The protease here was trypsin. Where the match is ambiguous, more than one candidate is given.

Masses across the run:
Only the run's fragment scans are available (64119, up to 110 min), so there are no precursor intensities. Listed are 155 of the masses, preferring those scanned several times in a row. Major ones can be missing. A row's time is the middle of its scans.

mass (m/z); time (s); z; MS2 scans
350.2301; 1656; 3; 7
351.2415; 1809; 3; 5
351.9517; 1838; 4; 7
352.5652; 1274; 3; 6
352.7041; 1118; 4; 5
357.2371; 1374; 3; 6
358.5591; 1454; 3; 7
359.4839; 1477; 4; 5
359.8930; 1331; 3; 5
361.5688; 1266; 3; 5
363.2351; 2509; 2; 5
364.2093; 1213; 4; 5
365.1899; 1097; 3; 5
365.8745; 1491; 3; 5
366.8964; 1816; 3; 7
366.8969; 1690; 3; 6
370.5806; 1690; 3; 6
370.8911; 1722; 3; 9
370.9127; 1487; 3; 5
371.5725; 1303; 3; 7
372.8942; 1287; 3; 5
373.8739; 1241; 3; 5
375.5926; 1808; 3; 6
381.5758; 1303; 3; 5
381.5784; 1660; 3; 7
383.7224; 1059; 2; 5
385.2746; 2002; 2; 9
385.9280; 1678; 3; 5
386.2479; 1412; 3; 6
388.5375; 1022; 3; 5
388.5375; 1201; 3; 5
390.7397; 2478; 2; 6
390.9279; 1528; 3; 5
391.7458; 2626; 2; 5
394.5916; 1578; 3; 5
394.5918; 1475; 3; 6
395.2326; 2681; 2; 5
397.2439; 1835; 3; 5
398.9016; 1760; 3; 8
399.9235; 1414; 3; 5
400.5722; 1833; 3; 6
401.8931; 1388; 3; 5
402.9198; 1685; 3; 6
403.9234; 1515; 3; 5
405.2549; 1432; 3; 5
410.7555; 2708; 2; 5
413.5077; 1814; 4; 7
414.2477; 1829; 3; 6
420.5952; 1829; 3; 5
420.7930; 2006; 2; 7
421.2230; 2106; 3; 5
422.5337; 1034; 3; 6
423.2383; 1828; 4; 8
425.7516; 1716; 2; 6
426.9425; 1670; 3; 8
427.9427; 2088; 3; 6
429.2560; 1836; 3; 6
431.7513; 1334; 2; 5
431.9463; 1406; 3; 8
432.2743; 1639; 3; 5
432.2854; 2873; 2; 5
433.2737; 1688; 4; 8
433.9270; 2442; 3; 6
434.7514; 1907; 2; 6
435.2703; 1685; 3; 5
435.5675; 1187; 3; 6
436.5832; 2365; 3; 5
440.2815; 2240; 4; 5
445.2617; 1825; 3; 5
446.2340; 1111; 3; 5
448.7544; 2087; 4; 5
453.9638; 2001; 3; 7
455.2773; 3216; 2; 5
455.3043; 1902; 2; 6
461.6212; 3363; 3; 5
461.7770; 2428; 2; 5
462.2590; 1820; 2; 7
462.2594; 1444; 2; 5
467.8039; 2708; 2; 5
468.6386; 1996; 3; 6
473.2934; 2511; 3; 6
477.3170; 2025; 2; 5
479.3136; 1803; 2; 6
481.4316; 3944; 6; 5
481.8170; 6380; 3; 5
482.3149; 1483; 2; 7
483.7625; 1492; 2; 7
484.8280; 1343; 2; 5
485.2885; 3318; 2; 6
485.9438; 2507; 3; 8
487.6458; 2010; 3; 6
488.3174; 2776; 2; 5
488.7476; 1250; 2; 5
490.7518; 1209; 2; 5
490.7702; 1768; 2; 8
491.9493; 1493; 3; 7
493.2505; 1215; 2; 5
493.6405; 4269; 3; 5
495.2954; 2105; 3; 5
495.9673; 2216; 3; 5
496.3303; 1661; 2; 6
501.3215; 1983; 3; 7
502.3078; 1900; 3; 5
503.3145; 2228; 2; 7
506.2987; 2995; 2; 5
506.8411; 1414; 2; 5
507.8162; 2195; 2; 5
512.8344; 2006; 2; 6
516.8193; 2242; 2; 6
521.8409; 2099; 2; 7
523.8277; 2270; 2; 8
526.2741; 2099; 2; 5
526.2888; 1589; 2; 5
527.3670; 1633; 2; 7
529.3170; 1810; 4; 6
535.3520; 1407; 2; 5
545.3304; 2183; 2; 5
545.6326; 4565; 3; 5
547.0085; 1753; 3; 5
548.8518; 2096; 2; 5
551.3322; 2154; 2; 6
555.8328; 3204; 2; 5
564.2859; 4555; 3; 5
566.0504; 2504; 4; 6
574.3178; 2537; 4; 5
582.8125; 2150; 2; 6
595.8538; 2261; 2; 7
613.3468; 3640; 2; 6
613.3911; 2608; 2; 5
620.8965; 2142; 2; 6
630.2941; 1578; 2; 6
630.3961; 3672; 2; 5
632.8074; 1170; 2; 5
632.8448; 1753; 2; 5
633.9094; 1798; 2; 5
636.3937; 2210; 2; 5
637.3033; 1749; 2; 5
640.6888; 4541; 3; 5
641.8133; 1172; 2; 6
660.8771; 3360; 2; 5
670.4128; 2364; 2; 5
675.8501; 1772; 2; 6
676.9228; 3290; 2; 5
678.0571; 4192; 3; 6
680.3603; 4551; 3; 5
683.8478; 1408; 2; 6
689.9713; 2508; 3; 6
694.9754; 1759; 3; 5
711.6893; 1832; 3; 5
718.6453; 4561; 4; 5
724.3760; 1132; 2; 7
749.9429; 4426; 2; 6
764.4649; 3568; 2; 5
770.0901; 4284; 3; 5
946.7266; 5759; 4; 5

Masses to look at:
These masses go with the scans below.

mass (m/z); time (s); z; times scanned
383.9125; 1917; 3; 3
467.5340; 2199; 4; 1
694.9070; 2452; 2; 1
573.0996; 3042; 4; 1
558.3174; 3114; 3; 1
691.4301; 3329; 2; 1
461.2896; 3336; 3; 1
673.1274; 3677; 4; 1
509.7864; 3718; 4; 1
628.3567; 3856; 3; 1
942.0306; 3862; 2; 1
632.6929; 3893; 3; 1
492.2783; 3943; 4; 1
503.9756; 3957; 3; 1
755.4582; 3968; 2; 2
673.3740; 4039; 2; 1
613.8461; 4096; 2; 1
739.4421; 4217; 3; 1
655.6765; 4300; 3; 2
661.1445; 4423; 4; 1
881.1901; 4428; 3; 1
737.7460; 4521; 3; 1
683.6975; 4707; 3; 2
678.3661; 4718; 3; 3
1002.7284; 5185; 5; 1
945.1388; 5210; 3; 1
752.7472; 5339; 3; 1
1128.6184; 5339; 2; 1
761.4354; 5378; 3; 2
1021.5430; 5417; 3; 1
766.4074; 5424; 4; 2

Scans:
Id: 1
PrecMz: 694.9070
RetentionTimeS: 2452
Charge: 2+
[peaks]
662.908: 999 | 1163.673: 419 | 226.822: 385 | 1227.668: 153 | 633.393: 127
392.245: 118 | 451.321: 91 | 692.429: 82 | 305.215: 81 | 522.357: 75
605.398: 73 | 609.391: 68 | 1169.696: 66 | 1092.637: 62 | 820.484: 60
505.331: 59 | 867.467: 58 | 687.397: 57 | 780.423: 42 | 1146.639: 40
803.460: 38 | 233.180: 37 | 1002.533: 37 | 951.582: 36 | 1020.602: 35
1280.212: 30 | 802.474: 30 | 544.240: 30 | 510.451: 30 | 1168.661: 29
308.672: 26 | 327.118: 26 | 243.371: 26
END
Candidates:
* (+304.21)-SLQM(+15.99)SAK(+304.21) (confident, 98%)
Peak assignments: 662.908: prec-CH4SO++, 633.393: b3, 392.245: b1, 451.321: y1, 692.429: y4-CH4SO, 305.215: whole tag, 522.357: y2, 605.398: a3, 609.391: y3, 820.484: y5-CH4SO, 505.331: b2, 867.467: b5, 780.423: b4, 803.460: b5-CH4SO

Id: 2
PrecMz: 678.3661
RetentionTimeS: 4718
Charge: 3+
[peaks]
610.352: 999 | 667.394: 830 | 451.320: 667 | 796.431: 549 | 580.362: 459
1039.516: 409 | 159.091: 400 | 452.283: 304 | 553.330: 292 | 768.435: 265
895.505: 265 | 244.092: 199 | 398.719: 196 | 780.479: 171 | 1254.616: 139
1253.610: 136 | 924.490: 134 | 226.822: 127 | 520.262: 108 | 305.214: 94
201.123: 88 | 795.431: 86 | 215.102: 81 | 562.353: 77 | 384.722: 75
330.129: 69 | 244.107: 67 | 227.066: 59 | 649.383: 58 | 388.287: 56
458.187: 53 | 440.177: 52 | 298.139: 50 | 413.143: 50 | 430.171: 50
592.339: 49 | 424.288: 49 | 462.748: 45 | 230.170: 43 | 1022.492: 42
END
Candidates:
* (+304.21)-FTGWQDVDLSEK(+304.21) (confident, 99%)
Peak assignments: 610.352: b3, 667.394: y3, 451.320: y1, 796.431: b4, 580.362: y2, 1039.516: b6, 159.091: W immonium, 452.283: b1, 553.330: b2, 768.435: a4, 895.505: y5, 244.092: internal QD, 780.479: y4, 1254.616: b8 13C, 1253.610: b8, 924.490: b5, 305.214: whole tag, 201.123: internal LS, 215.102: internal DV, 562.353: y2-H2O, 330.129: internal DVD, 244.107: internal GW, 649.383: y3-H2O, 458.187: internal QDVD, 430.171: internal WQD, 592.339: b3-H2O, 424.288: a1, 1022.492: b6-NH3

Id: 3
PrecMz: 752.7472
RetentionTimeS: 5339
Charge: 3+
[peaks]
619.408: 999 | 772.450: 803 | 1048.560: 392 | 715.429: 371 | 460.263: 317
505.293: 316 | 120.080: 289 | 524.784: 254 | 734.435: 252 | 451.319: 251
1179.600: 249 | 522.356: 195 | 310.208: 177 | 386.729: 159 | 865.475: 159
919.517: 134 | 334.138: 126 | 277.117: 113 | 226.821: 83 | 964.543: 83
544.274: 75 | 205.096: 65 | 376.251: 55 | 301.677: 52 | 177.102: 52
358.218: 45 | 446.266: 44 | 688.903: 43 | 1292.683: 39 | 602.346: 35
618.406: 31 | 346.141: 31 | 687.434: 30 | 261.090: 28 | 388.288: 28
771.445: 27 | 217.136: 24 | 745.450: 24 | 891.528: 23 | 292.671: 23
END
Candidates:
* (+304.21)-AEPLGFEMIVMDPAK(+304.21) (confident, 99%)
Peak assignments: 619.408: y3, 772.450: b5, 1048.560: b7, 715.429: b4, 505.293: b2, 120.080: F immonium, 734.435: y4, 451.319: y1, 1179.600: b8, 522.356: y2, 310.208: y3++, 865.475: y5, 919.517: b6, 334.138: internal GFE, 277.117: internal FE, 964.543: y6, 544.274: internal PLGFE, 205.096: internal GF, 376.251: b1, 177.102: internal GF-CO, 1292.683: b9, 602.346: b3, 346.141: internal VMD, 687.434: a4, 261.090: internal EM, 891.528: a6

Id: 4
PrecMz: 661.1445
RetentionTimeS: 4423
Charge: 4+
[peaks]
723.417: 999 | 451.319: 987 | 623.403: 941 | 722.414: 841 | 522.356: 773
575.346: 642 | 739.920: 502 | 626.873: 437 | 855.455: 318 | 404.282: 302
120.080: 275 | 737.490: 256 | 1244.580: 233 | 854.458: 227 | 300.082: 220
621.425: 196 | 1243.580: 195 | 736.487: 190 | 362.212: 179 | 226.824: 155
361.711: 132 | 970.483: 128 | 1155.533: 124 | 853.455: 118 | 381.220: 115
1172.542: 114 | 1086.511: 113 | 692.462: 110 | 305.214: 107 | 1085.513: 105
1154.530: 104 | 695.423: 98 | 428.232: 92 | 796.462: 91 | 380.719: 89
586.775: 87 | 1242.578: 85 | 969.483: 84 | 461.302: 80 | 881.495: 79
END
Candidates:
* (+304.21)-K(+304.21)ALDSEPELSTAVAGLK(+304.21) (probable, 90%)
Peak assignments: 451.319: y1, 739.920: b8++, 626.873: b6++, 621.425: y3, 692.462: y4, 305.214: whole tag, 695.423: y11++, 796.462: b9++, 881.495: b11-H2O++
Likely interfering peptide: (+304.21)-VGNFMDDSAITAK(+304.21)/3 at m/z 659.69, with 461.302: b2, 522.356: y2, 575.346: b3, 623.403: y3, 722.414: b4, 736.487: y4, 853.455: b5

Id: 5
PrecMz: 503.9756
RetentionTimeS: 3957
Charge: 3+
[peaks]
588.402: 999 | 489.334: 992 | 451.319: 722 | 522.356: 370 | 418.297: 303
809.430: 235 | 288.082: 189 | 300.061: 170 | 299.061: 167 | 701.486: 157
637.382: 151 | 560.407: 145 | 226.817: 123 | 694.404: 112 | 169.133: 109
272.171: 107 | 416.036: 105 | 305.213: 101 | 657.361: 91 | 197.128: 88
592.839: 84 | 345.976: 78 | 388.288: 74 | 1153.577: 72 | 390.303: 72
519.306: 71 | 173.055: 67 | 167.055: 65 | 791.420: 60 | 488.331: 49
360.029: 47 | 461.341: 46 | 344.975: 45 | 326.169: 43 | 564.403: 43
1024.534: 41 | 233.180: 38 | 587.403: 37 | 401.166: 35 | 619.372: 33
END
Candidates:
* (+304.21)-LAVLN(+0.98)GDAK(+304.21) (confident, 99%)
Peak assignments: 588.402: b3, 489.334: b2, 451.319: y1, 522.356: y2, 418.297: b1, 809.430: y5, 288.082: internal N(+0.98)GD, 701.486: b4, 637.382: y3, 560.407: a3, 694.404: y4, 305.213: whole tag, 390.303: a1, 173.055: internal N(+0.98)G, 791.420: y5-H2O, 461.341: a2, 401.166: internal LN(+0.98)GD, 619.372: y3-H2O

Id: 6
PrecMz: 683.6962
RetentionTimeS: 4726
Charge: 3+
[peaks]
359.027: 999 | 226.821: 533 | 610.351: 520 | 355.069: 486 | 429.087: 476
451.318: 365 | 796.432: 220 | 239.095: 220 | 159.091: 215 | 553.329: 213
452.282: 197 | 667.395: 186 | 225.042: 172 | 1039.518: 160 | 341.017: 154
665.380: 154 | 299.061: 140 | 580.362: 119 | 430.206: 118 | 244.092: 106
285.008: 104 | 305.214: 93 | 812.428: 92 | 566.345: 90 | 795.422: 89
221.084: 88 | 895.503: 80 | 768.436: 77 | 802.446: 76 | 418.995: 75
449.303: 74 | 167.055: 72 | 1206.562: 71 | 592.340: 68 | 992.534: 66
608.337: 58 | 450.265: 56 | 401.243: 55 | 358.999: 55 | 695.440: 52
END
Candidates: not identified

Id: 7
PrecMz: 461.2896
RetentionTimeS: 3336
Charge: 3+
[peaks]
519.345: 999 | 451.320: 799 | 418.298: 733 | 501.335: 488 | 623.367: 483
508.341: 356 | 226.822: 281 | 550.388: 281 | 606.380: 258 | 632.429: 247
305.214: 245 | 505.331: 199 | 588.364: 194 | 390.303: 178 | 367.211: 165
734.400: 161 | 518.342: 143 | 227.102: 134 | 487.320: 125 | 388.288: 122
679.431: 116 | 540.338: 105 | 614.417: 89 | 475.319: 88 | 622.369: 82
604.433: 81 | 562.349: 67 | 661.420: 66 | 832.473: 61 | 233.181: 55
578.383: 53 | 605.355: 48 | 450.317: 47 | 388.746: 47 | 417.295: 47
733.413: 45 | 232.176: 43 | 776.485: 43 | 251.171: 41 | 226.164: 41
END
Candidates:
* (+304.21)-LSTPEVK(+304.21) (confident, 99%)
Peak assignments: 451.320: y1, 418.298: b1, 550.388: y2, 606.380: b3, 305.214: whole tag, 505.331: b2, 588.364: b3-H2O, 390.303: a1, 227.102: internal PE, 487.320: b2-H2O, 679.431: y3, 661.420: y3-H2O, 832.473: b5, 578.383: a3, 388.746: y4++, 776.485: y4, 226.164: y1++

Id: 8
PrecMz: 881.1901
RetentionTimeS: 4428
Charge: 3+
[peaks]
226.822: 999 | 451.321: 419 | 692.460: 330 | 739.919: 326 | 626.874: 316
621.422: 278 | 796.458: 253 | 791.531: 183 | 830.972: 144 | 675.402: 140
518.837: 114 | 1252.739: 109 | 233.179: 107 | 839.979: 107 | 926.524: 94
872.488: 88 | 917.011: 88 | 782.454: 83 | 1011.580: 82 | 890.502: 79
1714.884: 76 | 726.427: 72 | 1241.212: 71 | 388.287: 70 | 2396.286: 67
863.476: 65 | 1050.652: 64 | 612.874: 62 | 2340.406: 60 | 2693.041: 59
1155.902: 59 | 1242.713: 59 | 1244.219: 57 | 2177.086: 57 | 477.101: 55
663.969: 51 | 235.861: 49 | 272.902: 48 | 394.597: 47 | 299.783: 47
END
Same neutral mass as scan 4, in a different charge state and at about the same time. Shared peaks include scan 4's b6++, b8++, b9++, y1, y3 and y4.
Candidates:
* (+304.21)-K(+304.21)ALDSEPELSTAVAGLK(+304.21) (confident, 99%)
Peak assignments: 451.321: y1, 692.460: y4, 739.919: b8++, 626.874: b6++, 621.422: y3, 796.458: b9++, 791.531: y5, 830.972: b10-H2O++, 675.402: b7++, 518.837: b4++, 1252.739: b6, 839.979: b10++, 917.011: b12-H2O++, 890.502: b11++, 1050.652: y8

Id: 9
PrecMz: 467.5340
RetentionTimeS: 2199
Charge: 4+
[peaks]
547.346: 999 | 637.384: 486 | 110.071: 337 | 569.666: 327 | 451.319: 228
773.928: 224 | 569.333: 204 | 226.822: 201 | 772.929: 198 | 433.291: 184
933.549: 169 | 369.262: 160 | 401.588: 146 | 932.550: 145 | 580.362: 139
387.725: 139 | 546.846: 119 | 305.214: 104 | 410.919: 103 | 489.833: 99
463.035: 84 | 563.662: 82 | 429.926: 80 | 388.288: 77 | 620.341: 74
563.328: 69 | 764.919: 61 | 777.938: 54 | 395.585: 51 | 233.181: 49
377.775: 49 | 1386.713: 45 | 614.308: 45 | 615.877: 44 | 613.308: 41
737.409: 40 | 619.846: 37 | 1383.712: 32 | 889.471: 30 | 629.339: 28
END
Candidates:
* (+304.21)-K(+304.21)QLDHGQ(+0.98)K(+304.21) (confident, 99%)
Peak assignments: 547.346: b4++, 637.384: y3, 110.071: H immonium, 451.319: y1, 433.291: b2++, 369.262: b1++, 580.362: y2, 387.725: y4++, 305.214: whole tag, 410.919: b5+++, 489.833: b3++, 463.035: prec-H2O++++, 429.926: b6+++, 615.877: b5++, 889.471: y5

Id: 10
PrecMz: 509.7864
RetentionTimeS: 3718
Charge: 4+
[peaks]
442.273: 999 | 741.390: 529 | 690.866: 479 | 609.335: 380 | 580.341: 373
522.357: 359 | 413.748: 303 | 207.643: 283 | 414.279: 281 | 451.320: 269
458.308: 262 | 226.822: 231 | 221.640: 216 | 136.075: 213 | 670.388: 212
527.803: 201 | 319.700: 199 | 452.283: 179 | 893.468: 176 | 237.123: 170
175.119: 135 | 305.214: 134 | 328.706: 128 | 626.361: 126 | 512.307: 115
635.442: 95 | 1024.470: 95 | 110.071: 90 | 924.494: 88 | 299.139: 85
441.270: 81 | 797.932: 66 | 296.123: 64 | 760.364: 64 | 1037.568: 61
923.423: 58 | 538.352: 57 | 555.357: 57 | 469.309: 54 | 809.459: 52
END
Candidates:
* (+304.21)-HITYYLDRPDVLAR (confident, 99%)
Peak assignments: 442.273: b1, 741.390: y12++, 690.866: y11++, 609.335: y10++, 413.748: y7++, 414.279: a1, 458.308: y4, 221.640: b1++, 136.075: Y immonium, 670.388: y6, 527.803: y9++, 319.700: b3-H2O++, 175.119: y1, 305.214: whole tag, 328.706: b3++, 110.071: H immonium, 924.494: y8-NH3, 797.932: y13++, 1037.568: y9-NH3, 555.357: b2, 809.459: y7-NH3

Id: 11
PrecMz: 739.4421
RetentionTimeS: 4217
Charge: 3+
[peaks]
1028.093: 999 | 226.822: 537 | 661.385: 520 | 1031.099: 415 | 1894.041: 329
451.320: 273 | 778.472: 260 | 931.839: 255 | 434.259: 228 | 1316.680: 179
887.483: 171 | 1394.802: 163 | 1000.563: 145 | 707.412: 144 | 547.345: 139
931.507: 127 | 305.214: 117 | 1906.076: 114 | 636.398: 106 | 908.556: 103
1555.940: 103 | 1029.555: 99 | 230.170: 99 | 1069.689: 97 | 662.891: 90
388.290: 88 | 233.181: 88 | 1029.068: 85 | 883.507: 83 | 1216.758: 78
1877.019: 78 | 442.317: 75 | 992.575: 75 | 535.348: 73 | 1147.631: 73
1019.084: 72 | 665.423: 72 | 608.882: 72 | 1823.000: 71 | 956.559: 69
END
Candidates:
* (+304.21)-ELNPELFGEK(+304.21)K(+304.21) (confident, 99%)
Peak assignments: 661.385: b3, 451.320: y1, 778.472: y8++, 434.259: b1, 1316.680: b9-NH3, 887.483: b5, 1000.563: b6, 547.345: b2, 305.214: whole tag, 1555.940: y8, 1069.689: y4, 883.507: b10++, 1216.758: y5, 442.317: y2++, 535.348: y4++, 1147.631: b7, 665.423: y6++, 608.882: y5++

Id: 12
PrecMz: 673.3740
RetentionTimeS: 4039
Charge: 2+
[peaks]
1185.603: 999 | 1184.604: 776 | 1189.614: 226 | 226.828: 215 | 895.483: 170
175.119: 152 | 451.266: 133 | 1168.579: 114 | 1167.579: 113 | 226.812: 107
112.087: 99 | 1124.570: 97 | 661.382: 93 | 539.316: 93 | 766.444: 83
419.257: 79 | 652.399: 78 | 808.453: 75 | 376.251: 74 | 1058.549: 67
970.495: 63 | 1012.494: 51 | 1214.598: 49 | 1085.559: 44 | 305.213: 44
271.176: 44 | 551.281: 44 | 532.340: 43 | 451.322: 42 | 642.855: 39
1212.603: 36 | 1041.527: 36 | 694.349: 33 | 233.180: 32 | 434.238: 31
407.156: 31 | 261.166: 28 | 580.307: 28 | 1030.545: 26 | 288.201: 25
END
Candidates:
* (+304.21)-AYLNEYLR (confident, 99%)
Peak assignments: 895.483: b5, 175.119: y1, 451.266: y3, 112.087: R-NH3 immonium, 539.316: b2, 766.444: b4, 652.399: b3, 376.251: b1, 1058.549: b6, 970.495: y7, 305.213: whole tag, 271.176: y2-NH3, 1041.527: b6-NH3, 694.349: y5, 434.238: y3-NH3, 407.156: internal NEY, 580.307: y4, 1030.545: a6, 288.201: y2

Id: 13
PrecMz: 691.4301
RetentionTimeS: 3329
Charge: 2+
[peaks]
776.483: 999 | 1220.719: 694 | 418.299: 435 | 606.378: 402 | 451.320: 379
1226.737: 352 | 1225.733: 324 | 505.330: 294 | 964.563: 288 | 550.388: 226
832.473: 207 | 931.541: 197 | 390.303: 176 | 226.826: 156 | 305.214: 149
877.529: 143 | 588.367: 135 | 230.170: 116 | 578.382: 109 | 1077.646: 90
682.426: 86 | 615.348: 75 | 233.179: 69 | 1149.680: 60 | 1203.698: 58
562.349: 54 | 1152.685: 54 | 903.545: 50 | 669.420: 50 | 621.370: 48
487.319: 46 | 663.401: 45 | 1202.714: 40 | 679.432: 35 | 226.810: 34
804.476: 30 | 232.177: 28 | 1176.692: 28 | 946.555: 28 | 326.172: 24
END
Same neutral mass as scan 7, in a different charge state and at about the same time. Shared peaks include scan 7's b1, b2, b3, b5, y1, y2, y3 and y4.
Candidates:
* (+304.21)-LSTPEVK(+304.21) (confident, 99%)
Peak assignments: 776.483: y4, 418.299: b1, 606.378: b3, 451.320: y1, 505.330: b2, 964.563: y6, 550.388: y2, 832.473: b5, 931.541: b6, 390.303: a1, 305.214: whole tag, 877.529: y5, 588.367: b3-H2O, 578.382: a3, 682.426: prec-H2O++, 903.545: a6, 487.319: b2-H2O, 679.432: y3, 804.476: a5, 946.555: y6-H2O, 326.172: internal PEV

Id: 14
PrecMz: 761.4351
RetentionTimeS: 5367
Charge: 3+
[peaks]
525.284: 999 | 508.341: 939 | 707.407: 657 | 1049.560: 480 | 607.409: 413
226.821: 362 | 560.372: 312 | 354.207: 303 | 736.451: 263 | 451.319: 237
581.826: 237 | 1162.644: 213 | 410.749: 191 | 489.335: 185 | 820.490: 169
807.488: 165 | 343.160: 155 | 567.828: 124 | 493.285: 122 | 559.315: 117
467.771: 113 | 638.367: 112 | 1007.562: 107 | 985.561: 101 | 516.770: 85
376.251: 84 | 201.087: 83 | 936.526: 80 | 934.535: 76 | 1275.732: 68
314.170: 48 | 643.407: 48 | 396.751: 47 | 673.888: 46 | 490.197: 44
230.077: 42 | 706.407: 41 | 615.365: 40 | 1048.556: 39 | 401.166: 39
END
Candidates:
* (+304.21)-AIAM(+15.99)INDIIAEAEVGK(+304.21) (confident, 99%)
Peak assignments: 508.341: y2, 707.407: b4, 1049.560: b7, 607.409: y3, 560.372: b3, 736.451: y4, 451.319: y1, 1162.644: b8, 489.335: b2, 820.490: b5, 807.488: y5, 343.160: internal IND, 1007.562: y7, 985.561: b7-CH4SO, 376.251: b1, 201.087: internal AE, 936.526: y6, 934.535: b6, 1275.732: b9, 314.170: internal IAE, 643.407: b4-CH4SO, 490.197: internal M(+15.99)IND, 230.077: internal ND, 401.166: internal AEAE

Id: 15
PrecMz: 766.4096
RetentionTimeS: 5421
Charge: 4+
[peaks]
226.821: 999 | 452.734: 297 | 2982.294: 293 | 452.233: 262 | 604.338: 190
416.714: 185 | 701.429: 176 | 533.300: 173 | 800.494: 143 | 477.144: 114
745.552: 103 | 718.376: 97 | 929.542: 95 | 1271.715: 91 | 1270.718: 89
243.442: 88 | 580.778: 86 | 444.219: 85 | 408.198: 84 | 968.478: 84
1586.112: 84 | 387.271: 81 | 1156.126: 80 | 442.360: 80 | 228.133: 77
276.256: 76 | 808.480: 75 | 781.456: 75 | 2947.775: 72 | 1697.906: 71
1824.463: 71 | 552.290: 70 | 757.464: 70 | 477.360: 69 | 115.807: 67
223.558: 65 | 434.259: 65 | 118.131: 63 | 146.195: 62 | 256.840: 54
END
Candidates:
* (+304.21)-NNANNAISFVQVSEGGLNEVSNILVR (probable, 90%)
Peak assignments: 604.338: b3, 701.429: y6, 533.300: b2, 800.494: y7, 718.376: b4, 929.542: y8, 1271.715: y12 13C, 1270.718: y12, 387.271: y3, 228.133: internal GGL

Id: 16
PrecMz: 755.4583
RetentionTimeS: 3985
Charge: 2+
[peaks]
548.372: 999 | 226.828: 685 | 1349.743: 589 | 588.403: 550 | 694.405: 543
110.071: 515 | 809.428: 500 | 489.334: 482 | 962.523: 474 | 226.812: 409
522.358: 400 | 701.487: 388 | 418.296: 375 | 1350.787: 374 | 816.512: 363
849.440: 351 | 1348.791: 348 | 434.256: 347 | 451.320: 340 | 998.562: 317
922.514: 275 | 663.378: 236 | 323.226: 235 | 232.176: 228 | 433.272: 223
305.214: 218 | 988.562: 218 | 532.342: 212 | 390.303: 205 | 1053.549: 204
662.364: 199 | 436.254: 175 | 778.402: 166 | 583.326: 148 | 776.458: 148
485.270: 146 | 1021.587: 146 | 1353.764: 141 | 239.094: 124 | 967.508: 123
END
The same neutral mass as scan 5, at another charge and at about the same time. Recurring here: scan 5's b1, b2, b3, b4, y1, y2, y4 and y5.
Candidates:
* (+304.21)-LAVLN(+0.98)GDAK(+304.21) (confident, 99%)
Peak assignments: 588.403: b3, 694.405: y4, 809.428: y5, 489.334: b2, 522.358: y2, 701.487: b4, 418.296: b1, 816.512: b5, 451.320: y1, 922.514: y6, 305.214: whole tag, 988.562: b7, 390.303: a1, 1021.587: y7

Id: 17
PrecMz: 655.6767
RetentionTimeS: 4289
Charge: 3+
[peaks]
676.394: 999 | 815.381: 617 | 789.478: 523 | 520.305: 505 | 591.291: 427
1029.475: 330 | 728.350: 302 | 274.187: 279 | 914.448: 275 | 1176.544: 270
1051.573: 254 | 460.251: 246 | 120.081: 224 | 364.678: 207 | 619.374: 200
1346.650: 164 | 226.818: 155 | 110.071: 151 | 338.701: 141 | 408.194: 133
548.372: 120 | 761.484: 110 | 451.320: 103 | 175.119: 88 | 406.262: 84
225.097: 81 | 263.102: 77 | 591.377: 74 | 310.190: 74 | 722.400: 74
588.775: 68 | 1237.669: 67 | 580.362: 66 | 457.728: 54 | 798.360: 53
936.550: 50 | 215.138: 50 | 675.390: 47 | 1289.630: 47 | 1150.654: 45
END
Candidates:
* (+304.21)-TNVGLFDVSHMGEVR (confident, 99%)
Peak assignments: 676.394: b4, 815.381: y7, 789.478: b5, 520.305: b2, 591.291: y5, 1029.475: y9, 728.350: y6, 274.187: y2, 914.448: y8, 1176.544: y10, 1051.573: b7, 460.251: y4, 120.081: F immonium, 364.678: y6++, 619.374: b3, 1346.650: y12, 110.071: H immonium, 408.194: y7++, 761.484: a5, 175.119: y1, 406.262: b1, 225.097: internal SH, 263.102: internal FD, 591.377: a3, 588.775: y10++, 1237.669: b9, 457.728: y8++, 798.360: y7-NH3, 936.550: b6, 1289.630: y11

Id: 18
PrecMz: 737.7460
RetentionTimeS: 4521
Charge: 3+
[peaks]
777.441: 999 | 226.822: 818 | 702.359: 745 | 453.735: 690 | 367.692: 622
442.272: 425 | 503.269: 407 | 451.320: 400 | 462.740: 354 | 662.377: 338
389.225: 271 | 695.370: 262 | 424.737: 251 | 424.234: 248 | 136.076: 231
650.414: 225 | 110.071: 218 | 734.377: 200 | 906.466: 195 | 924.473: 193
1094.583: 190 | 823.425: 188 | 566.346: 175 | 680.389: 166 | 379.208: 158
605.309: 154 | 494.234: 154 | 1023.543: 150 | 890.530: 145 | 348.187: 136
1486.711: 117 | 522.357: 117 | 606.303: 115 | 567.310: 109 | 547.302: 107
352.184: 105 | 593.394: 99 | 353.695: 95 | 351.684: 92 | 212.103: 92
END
Candidates:
* (+304.21)-DFQQTVAQVLPNDK(+304.21) (confident, 99%)
Peak assignments: 777.441: y4, 451.320: y1, 662.377: y3-H2O, 389.225: y4++, 695.370: b3, 906.466: b5-H2O, 924.473: b5, 1094.583: b7, 823.425: b4, 566.346: y2, 680.389: y3, 1023.543: b6, 890.530: y5, 567.310: b2

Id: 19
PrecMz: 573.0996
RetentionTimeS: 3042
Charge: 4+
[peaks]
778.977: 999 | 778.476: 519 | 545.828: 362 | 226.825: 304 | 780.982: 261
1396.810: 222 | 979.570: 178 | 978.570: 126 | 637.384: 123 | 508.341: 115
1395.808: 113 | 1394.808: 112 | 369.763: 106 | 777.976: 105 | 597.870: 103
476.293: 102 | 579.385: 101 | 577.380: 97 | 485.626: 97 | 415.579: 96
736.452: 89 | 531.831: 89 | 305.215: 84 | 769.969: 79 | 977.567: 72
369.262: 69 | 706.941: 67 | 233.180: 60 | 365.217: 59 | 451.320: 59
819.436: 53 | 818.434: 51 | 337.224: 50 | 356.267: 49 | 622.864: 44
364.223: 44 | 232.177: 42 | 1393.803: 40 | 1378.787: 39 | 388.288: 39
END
Candidates:
* (+304.21)-SEK(+304.21)HPGPLVVEGK(+304.21) (confident, 99%)
Peak assignments: 545.828: b4++, 637.384: y3, 508.341: y2, 485.626: b8+++, 415.579: b6+++, 736.452: y4, 305.215: whole tag, 451.320: y1, 622.864: b6++, 364.223: b4+++

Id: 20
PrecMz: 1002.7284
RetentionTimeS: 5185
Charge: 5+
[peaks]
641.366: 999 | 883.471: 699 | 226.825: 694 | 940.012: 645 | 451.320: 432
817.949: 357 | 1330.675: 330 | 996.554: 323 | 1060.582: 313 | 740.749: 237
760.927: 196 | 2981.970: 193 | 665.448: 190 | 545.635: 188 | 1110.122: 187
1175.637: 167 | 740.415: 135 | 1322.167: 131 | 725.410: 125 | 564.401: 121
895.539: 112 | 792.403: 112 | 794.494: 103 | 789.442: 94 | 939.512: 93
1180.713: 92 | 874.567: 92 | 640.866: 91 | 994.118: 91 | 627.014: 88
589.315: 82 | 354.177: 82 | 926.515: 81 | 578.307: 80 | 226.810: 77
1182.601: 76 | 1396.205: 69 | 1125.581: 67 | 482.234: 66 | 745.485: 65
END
Candidates:
* (+304.21)-TGDVDGK(+304.21)PAAGGMLLQVMPAQNAQQDDFDHLATLTETIK(+304.21) (confident, 99%)
Peak assignments: 641.366: b7++, 883.471: b13++, 940.012: b14++, 451.320: y1, 817.949: b12++, 1330.675: y21++, 996.554: b15++, 1060.582: b16++, 760.927: b10++, 665.448: y3, 1110.122: b17++, 1175.637: b18++, 1322.167: y21-NH3++, 725.410: b9++, 564.401: y2, 895.539: y5, 792.403: b5, 794.494: y4, 789.442: b11++, 1180.713: y8, 354.177: internal PAAGG, 578.307: b3, 1182.601: y18++, 1396.205: y22++, 1125.581: y17++, 482.234: internal PAQNA

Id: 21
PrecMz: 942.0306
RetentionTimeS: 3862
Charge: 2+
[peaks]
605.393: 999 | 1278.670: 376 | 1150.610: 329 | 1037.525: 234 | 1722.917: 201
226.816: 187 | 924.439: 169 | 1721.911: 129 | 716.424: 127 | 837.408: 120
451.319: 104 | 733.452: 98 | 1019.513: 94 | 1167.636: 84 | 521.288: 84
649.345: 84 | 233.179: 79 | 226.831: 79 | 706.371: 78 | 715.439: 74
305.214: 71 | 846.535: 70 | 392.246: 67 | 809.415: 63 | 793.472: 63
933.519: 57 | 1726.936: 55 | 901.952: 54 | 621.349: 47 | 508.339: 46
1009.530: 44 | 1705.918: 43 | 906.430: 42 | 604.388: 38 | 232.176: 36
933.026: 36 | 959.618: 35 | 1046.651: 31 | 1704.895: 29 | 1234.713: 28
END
Candidates:
* (+304.21)-SEQGMSLLQPGK(+304.21) (confident, 99%)
Peak assignments: 605.393: y3, 1278.670: b9, 1150.610: b8, 1037.525: b7, 924.439: b6, 716.424: y4-NH3, 837.408: b5, 451.319: y1, 733.452: y4, 1019.513: b7-H2O, 521.288: b2, 649.345: b3, 706.371: b4, 715.439: y4-H2O, 305.214: whole tag, 846.535: y5, 392.246: b1, 809.415: a5, 933.519: prec-NH3++, 621.349: a3, 508.339: y2, 1009.530: a7, 906.430: b6-H2O, 933.026: prec-H2O++, 959.618: y6, 1046.651: y7, 1234.713: y9

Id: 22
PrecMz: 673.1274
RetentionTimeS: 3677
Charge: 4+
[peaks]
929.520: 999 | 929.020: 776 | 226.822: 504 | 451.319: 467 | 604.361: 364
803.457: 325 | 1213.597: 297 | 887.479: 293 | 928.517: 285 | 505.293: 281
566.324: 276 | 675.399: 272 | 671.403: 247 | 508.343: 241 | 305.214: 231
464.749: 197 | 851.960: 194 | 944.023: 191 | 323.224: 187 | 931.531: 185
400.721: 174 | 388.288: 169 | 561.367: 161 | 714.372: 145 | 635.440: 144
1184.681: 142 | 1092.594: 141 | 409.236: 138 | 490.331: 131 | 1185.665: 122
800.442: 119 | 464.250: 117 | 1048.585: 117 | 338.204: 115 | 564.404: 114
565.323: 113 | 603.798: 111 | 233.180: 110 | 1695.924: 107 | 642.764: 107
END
Candidates:
* (+304.21)-AQ(+0.98)VAQIAGK(+304.21)PSSEVSMIHAR (probable, 90%)
Peak assignments: 604.361: b3, 803.457: b5, 1213.597: y11, 887.479: y14++, 505.293: b2, 675.399: b4, 305.214: whole tag, 851.960: y13++, 944.023: y15++, 561.367: internal AGK(+304.21), 714.372: y6

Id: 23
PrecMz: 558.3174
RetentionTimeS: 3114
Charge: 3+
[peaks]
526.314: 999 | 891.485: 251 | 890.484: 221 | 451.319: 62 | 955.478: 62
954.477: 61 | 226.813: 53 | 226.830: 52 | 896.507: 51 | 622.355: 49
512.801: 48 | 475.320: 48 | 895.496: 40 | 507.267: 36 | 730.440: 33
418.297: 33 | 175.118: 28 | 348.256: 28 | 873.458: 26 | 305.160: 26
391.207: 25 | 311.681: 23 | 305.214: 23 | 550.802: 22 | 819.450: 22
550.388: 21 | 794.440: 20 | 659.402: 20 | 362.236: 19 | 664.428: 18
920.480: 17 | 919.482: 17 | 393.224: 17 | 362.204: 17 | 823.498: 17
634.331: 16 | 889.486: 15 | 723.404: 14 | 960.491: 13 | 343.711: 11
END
Candidates:
* (+304.21)-GIM(+15.99)QQMNVK(+304.21) (probable, 90%)
Peak assignments: 451.319: y1, 622.355: b3, 475.320: b2, 305.214: whole tag, 550.388: y2, 362.236: b1, 664.428: y3

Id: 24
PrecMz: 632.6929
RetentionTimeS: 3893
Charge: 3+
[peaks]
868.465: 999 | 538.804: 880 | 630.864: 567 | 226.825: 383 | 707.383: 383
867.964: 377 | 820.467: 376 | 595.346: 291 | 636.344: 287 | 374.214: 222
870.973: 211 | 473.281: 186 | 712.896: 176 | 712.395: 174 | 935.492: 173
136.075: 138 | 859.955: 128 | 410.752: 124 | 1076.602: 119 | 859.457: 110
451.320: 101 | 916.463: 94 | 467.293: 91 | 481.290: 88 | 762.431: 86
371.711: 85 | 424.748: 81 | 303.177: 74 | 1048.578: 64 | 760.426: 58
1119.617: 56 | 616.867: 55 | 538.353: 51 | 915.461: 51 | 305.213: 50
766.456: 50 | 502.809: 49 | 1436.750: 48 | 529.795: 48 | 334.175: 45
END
Candidates:
* (+304.21)-RTGSAALDLAYVAAGR (confident, 99%)
Peak assignments: 538.804: b8++, 630.864: b10++, 707.383: y7, 820.467: y8, 595.346: b9++, 636.344: y6, 374.214: y4, 473.281: y5, 712.896: b11++ 13C, 712.395: b11++, 935.492: y9, 136.075: Y immonium, 1076.602: b8, 481.290: b7++, 424.748: b6++, 303.177: y3, 1048.578: y10, 760.426: b5-NH3, 1119.617: y11, 305.213: whole tag, 529.795: b8-H2O++, 334.175: internal AYV

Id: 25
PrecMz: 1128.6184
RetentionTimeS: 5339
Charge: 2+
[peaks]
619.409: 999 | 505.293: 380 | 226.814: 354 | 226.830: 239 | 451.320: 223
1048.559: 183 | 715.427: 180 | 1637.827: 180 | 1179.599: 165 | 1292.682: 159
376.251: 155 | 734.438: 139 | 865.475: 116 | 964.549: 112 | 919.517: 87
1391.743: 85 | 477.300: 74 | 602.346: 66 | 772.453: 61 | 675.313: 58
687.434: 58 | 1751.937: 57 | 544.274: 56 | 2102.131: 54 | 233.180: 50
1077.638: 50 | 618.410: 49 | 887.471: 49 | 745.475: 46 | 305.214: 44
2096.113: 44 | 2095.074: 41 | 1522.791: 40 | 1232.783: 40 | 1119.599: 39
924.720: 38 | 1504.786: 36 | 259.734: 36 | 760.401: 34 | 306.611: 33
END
The same neutral mass as scan 3, in a different charge state and at about the same time. Recurring here: scan 3's b7, b8, b9, y1, y3, y4, y5 and y6.
Candidates:
* (+304.21)-AEPLGFEMIVMDPAK(+304.21) (confident, 99%)
Peak assignments: 619.409: y3, 505.293: b2, 451.320: y1, 1048.559: b7, 715.427: b4, 1637.827: b12, 1179.599: b8, 1292.682: b9, 376.251: b1, 734.438: y4, 865.475: y5, 964.549: y6, 919.517: b6, 1391.743: b10, 477.300: a2, 602.346: b3, 772.453: b5, 675.313: internal PLGFEM, 687.434: a4, 1751.937: y13, 544.274: internal PLGFE, 1077.638: y7, 305.214: whole tag, 1522.791: b11, 1119.599: prec-H2O++, 1504.786: b11-H2O

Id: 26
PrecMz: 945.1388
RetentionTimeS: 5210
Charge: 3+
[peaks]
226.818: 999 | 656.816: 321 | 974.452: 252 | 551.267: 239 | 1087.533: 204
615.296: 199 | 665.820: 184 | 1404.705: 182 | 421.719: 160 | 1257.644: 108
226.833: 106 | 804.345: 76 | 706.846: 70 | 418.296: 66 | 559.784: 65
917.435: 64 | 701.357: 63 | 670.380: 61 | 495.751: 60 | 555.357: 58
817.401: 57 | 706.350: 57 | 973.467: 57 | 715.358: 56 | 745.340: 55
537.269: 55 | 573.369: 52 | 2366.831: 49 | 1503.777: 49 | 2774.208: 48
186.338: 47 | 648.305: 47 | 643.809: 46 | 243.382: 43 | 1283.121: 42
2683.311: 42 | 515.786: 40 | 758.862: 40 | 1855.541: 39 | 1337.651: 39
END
Candidates:
* (+304.21)-IHN(+0.98)GDMQQTVFGILGINEEEQR (confident, 99%)
Peak assignments: 656.816: b9-H2O++, 974.452: y8, 551.267: b7++, 1087.533: y9, 615.296: b8++, 665.820: b9++, 1404.705: y12, 421.719: b5++, 1257.644: y11, 804.345: y6, 706.846: b10-NH3++, 418.296: b1, 917.435: y7, 670.380: b3, 555.357: b2, 817.401: b12++, 706.350: b10-H2O++, 973.467: b6, 715.358: b10++, 1503.777: y13

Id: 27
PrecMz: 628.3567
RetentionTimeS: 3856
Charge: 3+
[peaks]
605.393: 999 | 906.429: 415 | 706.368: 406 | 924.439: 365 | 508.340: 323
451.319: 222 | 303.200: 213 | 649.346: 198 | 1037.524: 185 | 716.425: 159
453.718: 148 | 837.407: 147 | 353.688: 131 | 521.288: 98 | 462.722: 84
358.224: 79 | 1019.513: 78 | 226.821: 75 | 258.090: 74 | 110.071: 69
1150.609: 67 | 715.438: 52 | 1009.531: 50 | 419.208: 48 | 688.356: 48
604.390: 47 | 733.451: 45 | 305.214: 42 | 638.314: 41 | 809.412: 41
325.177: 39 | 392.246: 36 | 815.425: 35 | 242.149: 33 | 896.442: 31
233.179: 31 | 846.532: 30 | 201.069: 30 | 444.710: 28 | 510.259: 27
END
The same neutral mass as scan 21, in a different charge state and at about the same time. Recurring here: that scan's b6, b7, b8, y1, y2, y3, y4 and y5.
Candidates:
* (+304.21)-SEQGMSLLQPGK(+304.21) (confident, 99%)
Peak assignments: 605.393: y3, 906.429: b6-H2O, 706.368: b4, 924.439: b6, 508.340: y2, 451.319: y1, 303.200: y3++, 649.346: b3, 1037.524: b7, 716.425: y4-NH3, 837.407: b5, 521.288: b2, 1019.513: b7-H2O, 1150.609: b8, 715.438: y4-H2O, 1009.531: a7, 688.356: b4-H2O, 733.451: y4, 305.214: whole tag, 809.412: a5, 392.246: b1, 242.149: internal LQ, 896.442: a6, 846.532: y5

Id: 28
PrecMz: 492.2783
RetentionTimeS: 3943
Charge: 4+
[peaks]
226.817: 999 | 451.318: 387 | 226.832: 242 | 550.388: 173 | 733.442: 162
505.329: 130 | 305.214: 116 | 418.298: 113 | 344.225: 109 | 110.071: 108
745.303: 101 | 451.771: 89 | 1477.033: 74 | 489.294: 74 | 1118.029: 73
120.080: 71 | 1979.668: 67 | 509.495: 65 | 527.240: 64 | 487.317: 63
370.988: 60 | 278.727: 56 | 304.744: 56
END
Candidates:
* (+304.21)-ISLDEAMASGHVK(+304.21) (confident, 99%)
Peak assignments: 451.318: y1, 550.388: y2, 733.442: b4, 505.329: b2, 305.214: whole tag, 418.298: b1, 344.225: y3++, 110.071: H immonium, 451.771: y6++, 487.317: b2-H2O

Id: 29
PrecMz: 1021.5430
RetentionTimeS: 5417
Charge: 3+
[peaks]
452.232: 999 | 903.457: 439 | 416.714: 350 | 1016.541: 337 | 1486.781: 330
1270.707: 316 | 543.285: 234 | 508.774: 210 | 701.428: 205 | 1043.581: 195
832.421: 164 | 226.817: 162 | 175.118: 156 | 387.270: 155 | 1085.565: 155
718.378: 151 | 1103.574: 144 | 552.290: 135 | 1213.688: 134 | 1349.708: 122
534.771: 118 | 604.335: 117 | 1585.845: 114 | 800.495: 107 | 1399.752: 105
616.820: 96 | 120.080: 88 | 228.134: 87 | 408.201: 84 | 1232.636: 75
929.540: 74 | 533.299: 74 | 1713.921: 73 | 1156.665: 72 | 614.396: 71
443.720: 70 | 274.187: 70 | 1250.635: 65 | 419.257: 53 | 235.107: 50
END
Same neutral mass as scan 15, at another charge and at about the same time. Recurring here: that scan's b2, b3, b4, y3, y6, y7, y8 and y12.
Candidates:
* (+304.21)-NNANNAISFVQVSEGGLNEVSNILVR (confident, 99%)
Peak assignments: 903.457: b6, 1016.541: b7, 1486.781: y14, 1270.707: y12, 701.428: y6, 1043.581: y9, 832.421: b5, 175.118: y1, 387.270: y3, 1085.565: b8-H2O, 718.378: b4, 1103.574: b8, 1213.688: y11, 1349.708: b10, 604.335: b3, 1585.845: y15, 800.495: y7, 1399.752: y13, 120.080: F immonium, 228.134: internal VQ, 1232.636: b9-H2O, 929.540: y8, 533.299: b2, 1713.921: y16, 1156.665: y10, 614.396: y5, 274.187: y2, 1250.635: b9, 419.257: b1, 235.107: internal SF

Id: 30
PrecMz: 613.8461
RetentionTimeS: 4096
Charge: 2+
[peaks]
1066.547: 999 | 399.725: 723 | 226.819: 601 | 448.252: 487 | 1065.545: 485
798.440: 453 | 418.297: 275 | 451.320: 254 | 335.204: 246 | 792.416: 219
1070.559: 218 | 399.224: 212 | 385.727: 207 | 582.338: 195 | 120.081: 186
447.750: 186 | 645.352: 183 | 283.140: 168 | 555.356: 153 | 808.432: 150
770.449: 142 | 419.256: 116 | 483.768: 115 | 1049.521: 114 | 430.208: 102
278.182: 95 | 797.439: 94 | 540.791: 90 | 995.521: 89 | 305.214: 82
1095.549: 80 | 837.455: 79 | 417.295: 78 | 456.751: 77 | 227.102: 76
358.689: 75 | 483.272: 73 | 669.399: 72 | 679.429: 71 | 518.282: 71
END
Candidates:
* (+304.21)-NPEFFIR (probable, 85%)
Peak assignments: 792.416: b4, 582.338: y4, 120.081: F immonium, 645.352: b3, 808.432: y6, 419.256: b1, 305.214: whole tag

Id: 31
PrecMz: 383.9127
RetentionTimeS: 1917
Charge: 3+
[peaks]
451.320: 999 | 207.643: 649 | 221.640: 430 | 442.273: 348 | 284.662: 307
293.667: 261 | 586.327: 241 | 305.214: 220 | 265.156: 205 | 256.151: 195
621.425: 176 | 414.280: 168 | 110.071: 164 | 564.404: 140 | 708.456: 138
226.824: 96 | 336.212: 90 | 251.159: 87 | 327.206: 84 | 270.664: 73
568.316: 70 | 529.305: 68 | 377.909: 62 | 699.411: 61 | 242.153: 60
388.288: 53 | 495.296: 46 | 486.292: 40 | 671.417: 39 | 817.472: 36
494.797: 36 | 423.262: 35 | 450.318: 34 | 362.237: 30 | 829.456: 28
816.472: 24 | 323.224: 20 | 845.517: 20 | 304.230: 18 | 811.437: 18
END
Candidates: no reliable match

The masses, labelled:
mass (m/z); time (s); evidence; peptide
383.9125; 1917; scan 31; unknown
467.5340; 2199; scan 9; (+304.21)-K(+304.21)QLDHGQ(+0.98)K(+304.21)
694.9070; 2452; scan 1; (+304.21)-SLQM(+15.99)SAK(+304.21)
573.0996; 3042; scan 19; (+304.21)-SEK(+304.21)HPGPLVVEGK(+304.21)
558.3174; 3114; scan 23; (+304.21)-GIM(+15.99)QQMNVK(+304.21)
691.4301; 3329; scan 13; (+304.21)-LSTPEVK(+304.21)
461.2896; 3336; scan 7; (+304.21)-LSTPEVK(+304.21)
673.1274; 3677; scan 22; (+304.21)-AQ(+0.98)VAQIAGK(+304.21)PSSEVSMIHAR
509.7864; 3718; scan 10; (+304.21)-HITYYLDRPDVLAR
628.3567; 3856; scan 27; (+304.21)-SEQGMSLLQPGK(+304.21)
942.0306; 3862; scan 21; (+304.21)-SEQGMSLLQPGK(+304.21)
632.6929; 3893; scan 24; (+304.21)-RTGSAALDLAYVAAGR
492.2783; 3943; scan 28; (+304.21)-ISLDEAMASGHVK(+304.21)
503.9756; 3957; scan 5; (+304.21)-LAVLN(+0.98)GDAK(+304.21)
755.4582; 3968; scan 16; (+304.21)-LAVLN(+0.98)GDAK(+304.21)
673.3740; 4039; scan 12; (+304.21)-AYLNEYLR
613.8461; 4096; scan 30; (+304.21)-NPEFFIR
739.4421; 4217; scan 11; (+304.21)-ELNPELFGEK(+304.21)K(+304.21)
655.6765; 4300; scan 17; (+304.21)-TNVGLFDVSHMGEVR
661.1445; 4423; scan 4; (+304.21)-K(+304.21)ALDSEPELSTAVAGLK(+304.21)
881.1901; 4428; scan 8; (+304.21)-K(+304.21)ALDSEPELSTAVAGLK(+304.21)
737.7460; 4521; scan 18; (+304.21)-DFQQTVAQVLPNDK(+304.21)
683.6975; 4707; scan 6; unknown
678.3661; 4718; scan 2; (+304.21)-FTGWQDVDLSEK(+304.21)
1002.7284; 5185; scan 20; (+304.21)-TGDVDGK(+304.21)PAAGGMLLQVMPAQNAQQDDFDHLATLTETIK(+304.21)
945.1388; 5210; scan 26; (+304.21)-IHN(+0.98)GDMQQTVFGILGINEEEQR
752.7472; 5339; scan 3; (+304.21)-AEPLGFEMIVMDPAK(+304.21)
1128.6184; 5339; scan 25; (+304.21)-AEPLGFEMIVMDPAK(+304.21)
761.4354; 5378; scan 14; (+304.21)-AIAM(+15.99)INDIIAEAEVGK(+304.21)
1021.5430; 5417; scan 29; (+304.21)-NNANNAISFVQVSEGGLNEVSNILVR
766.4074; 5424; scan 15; (+304.21)-NNANNAISFVQVSEGGLNEVSNILVR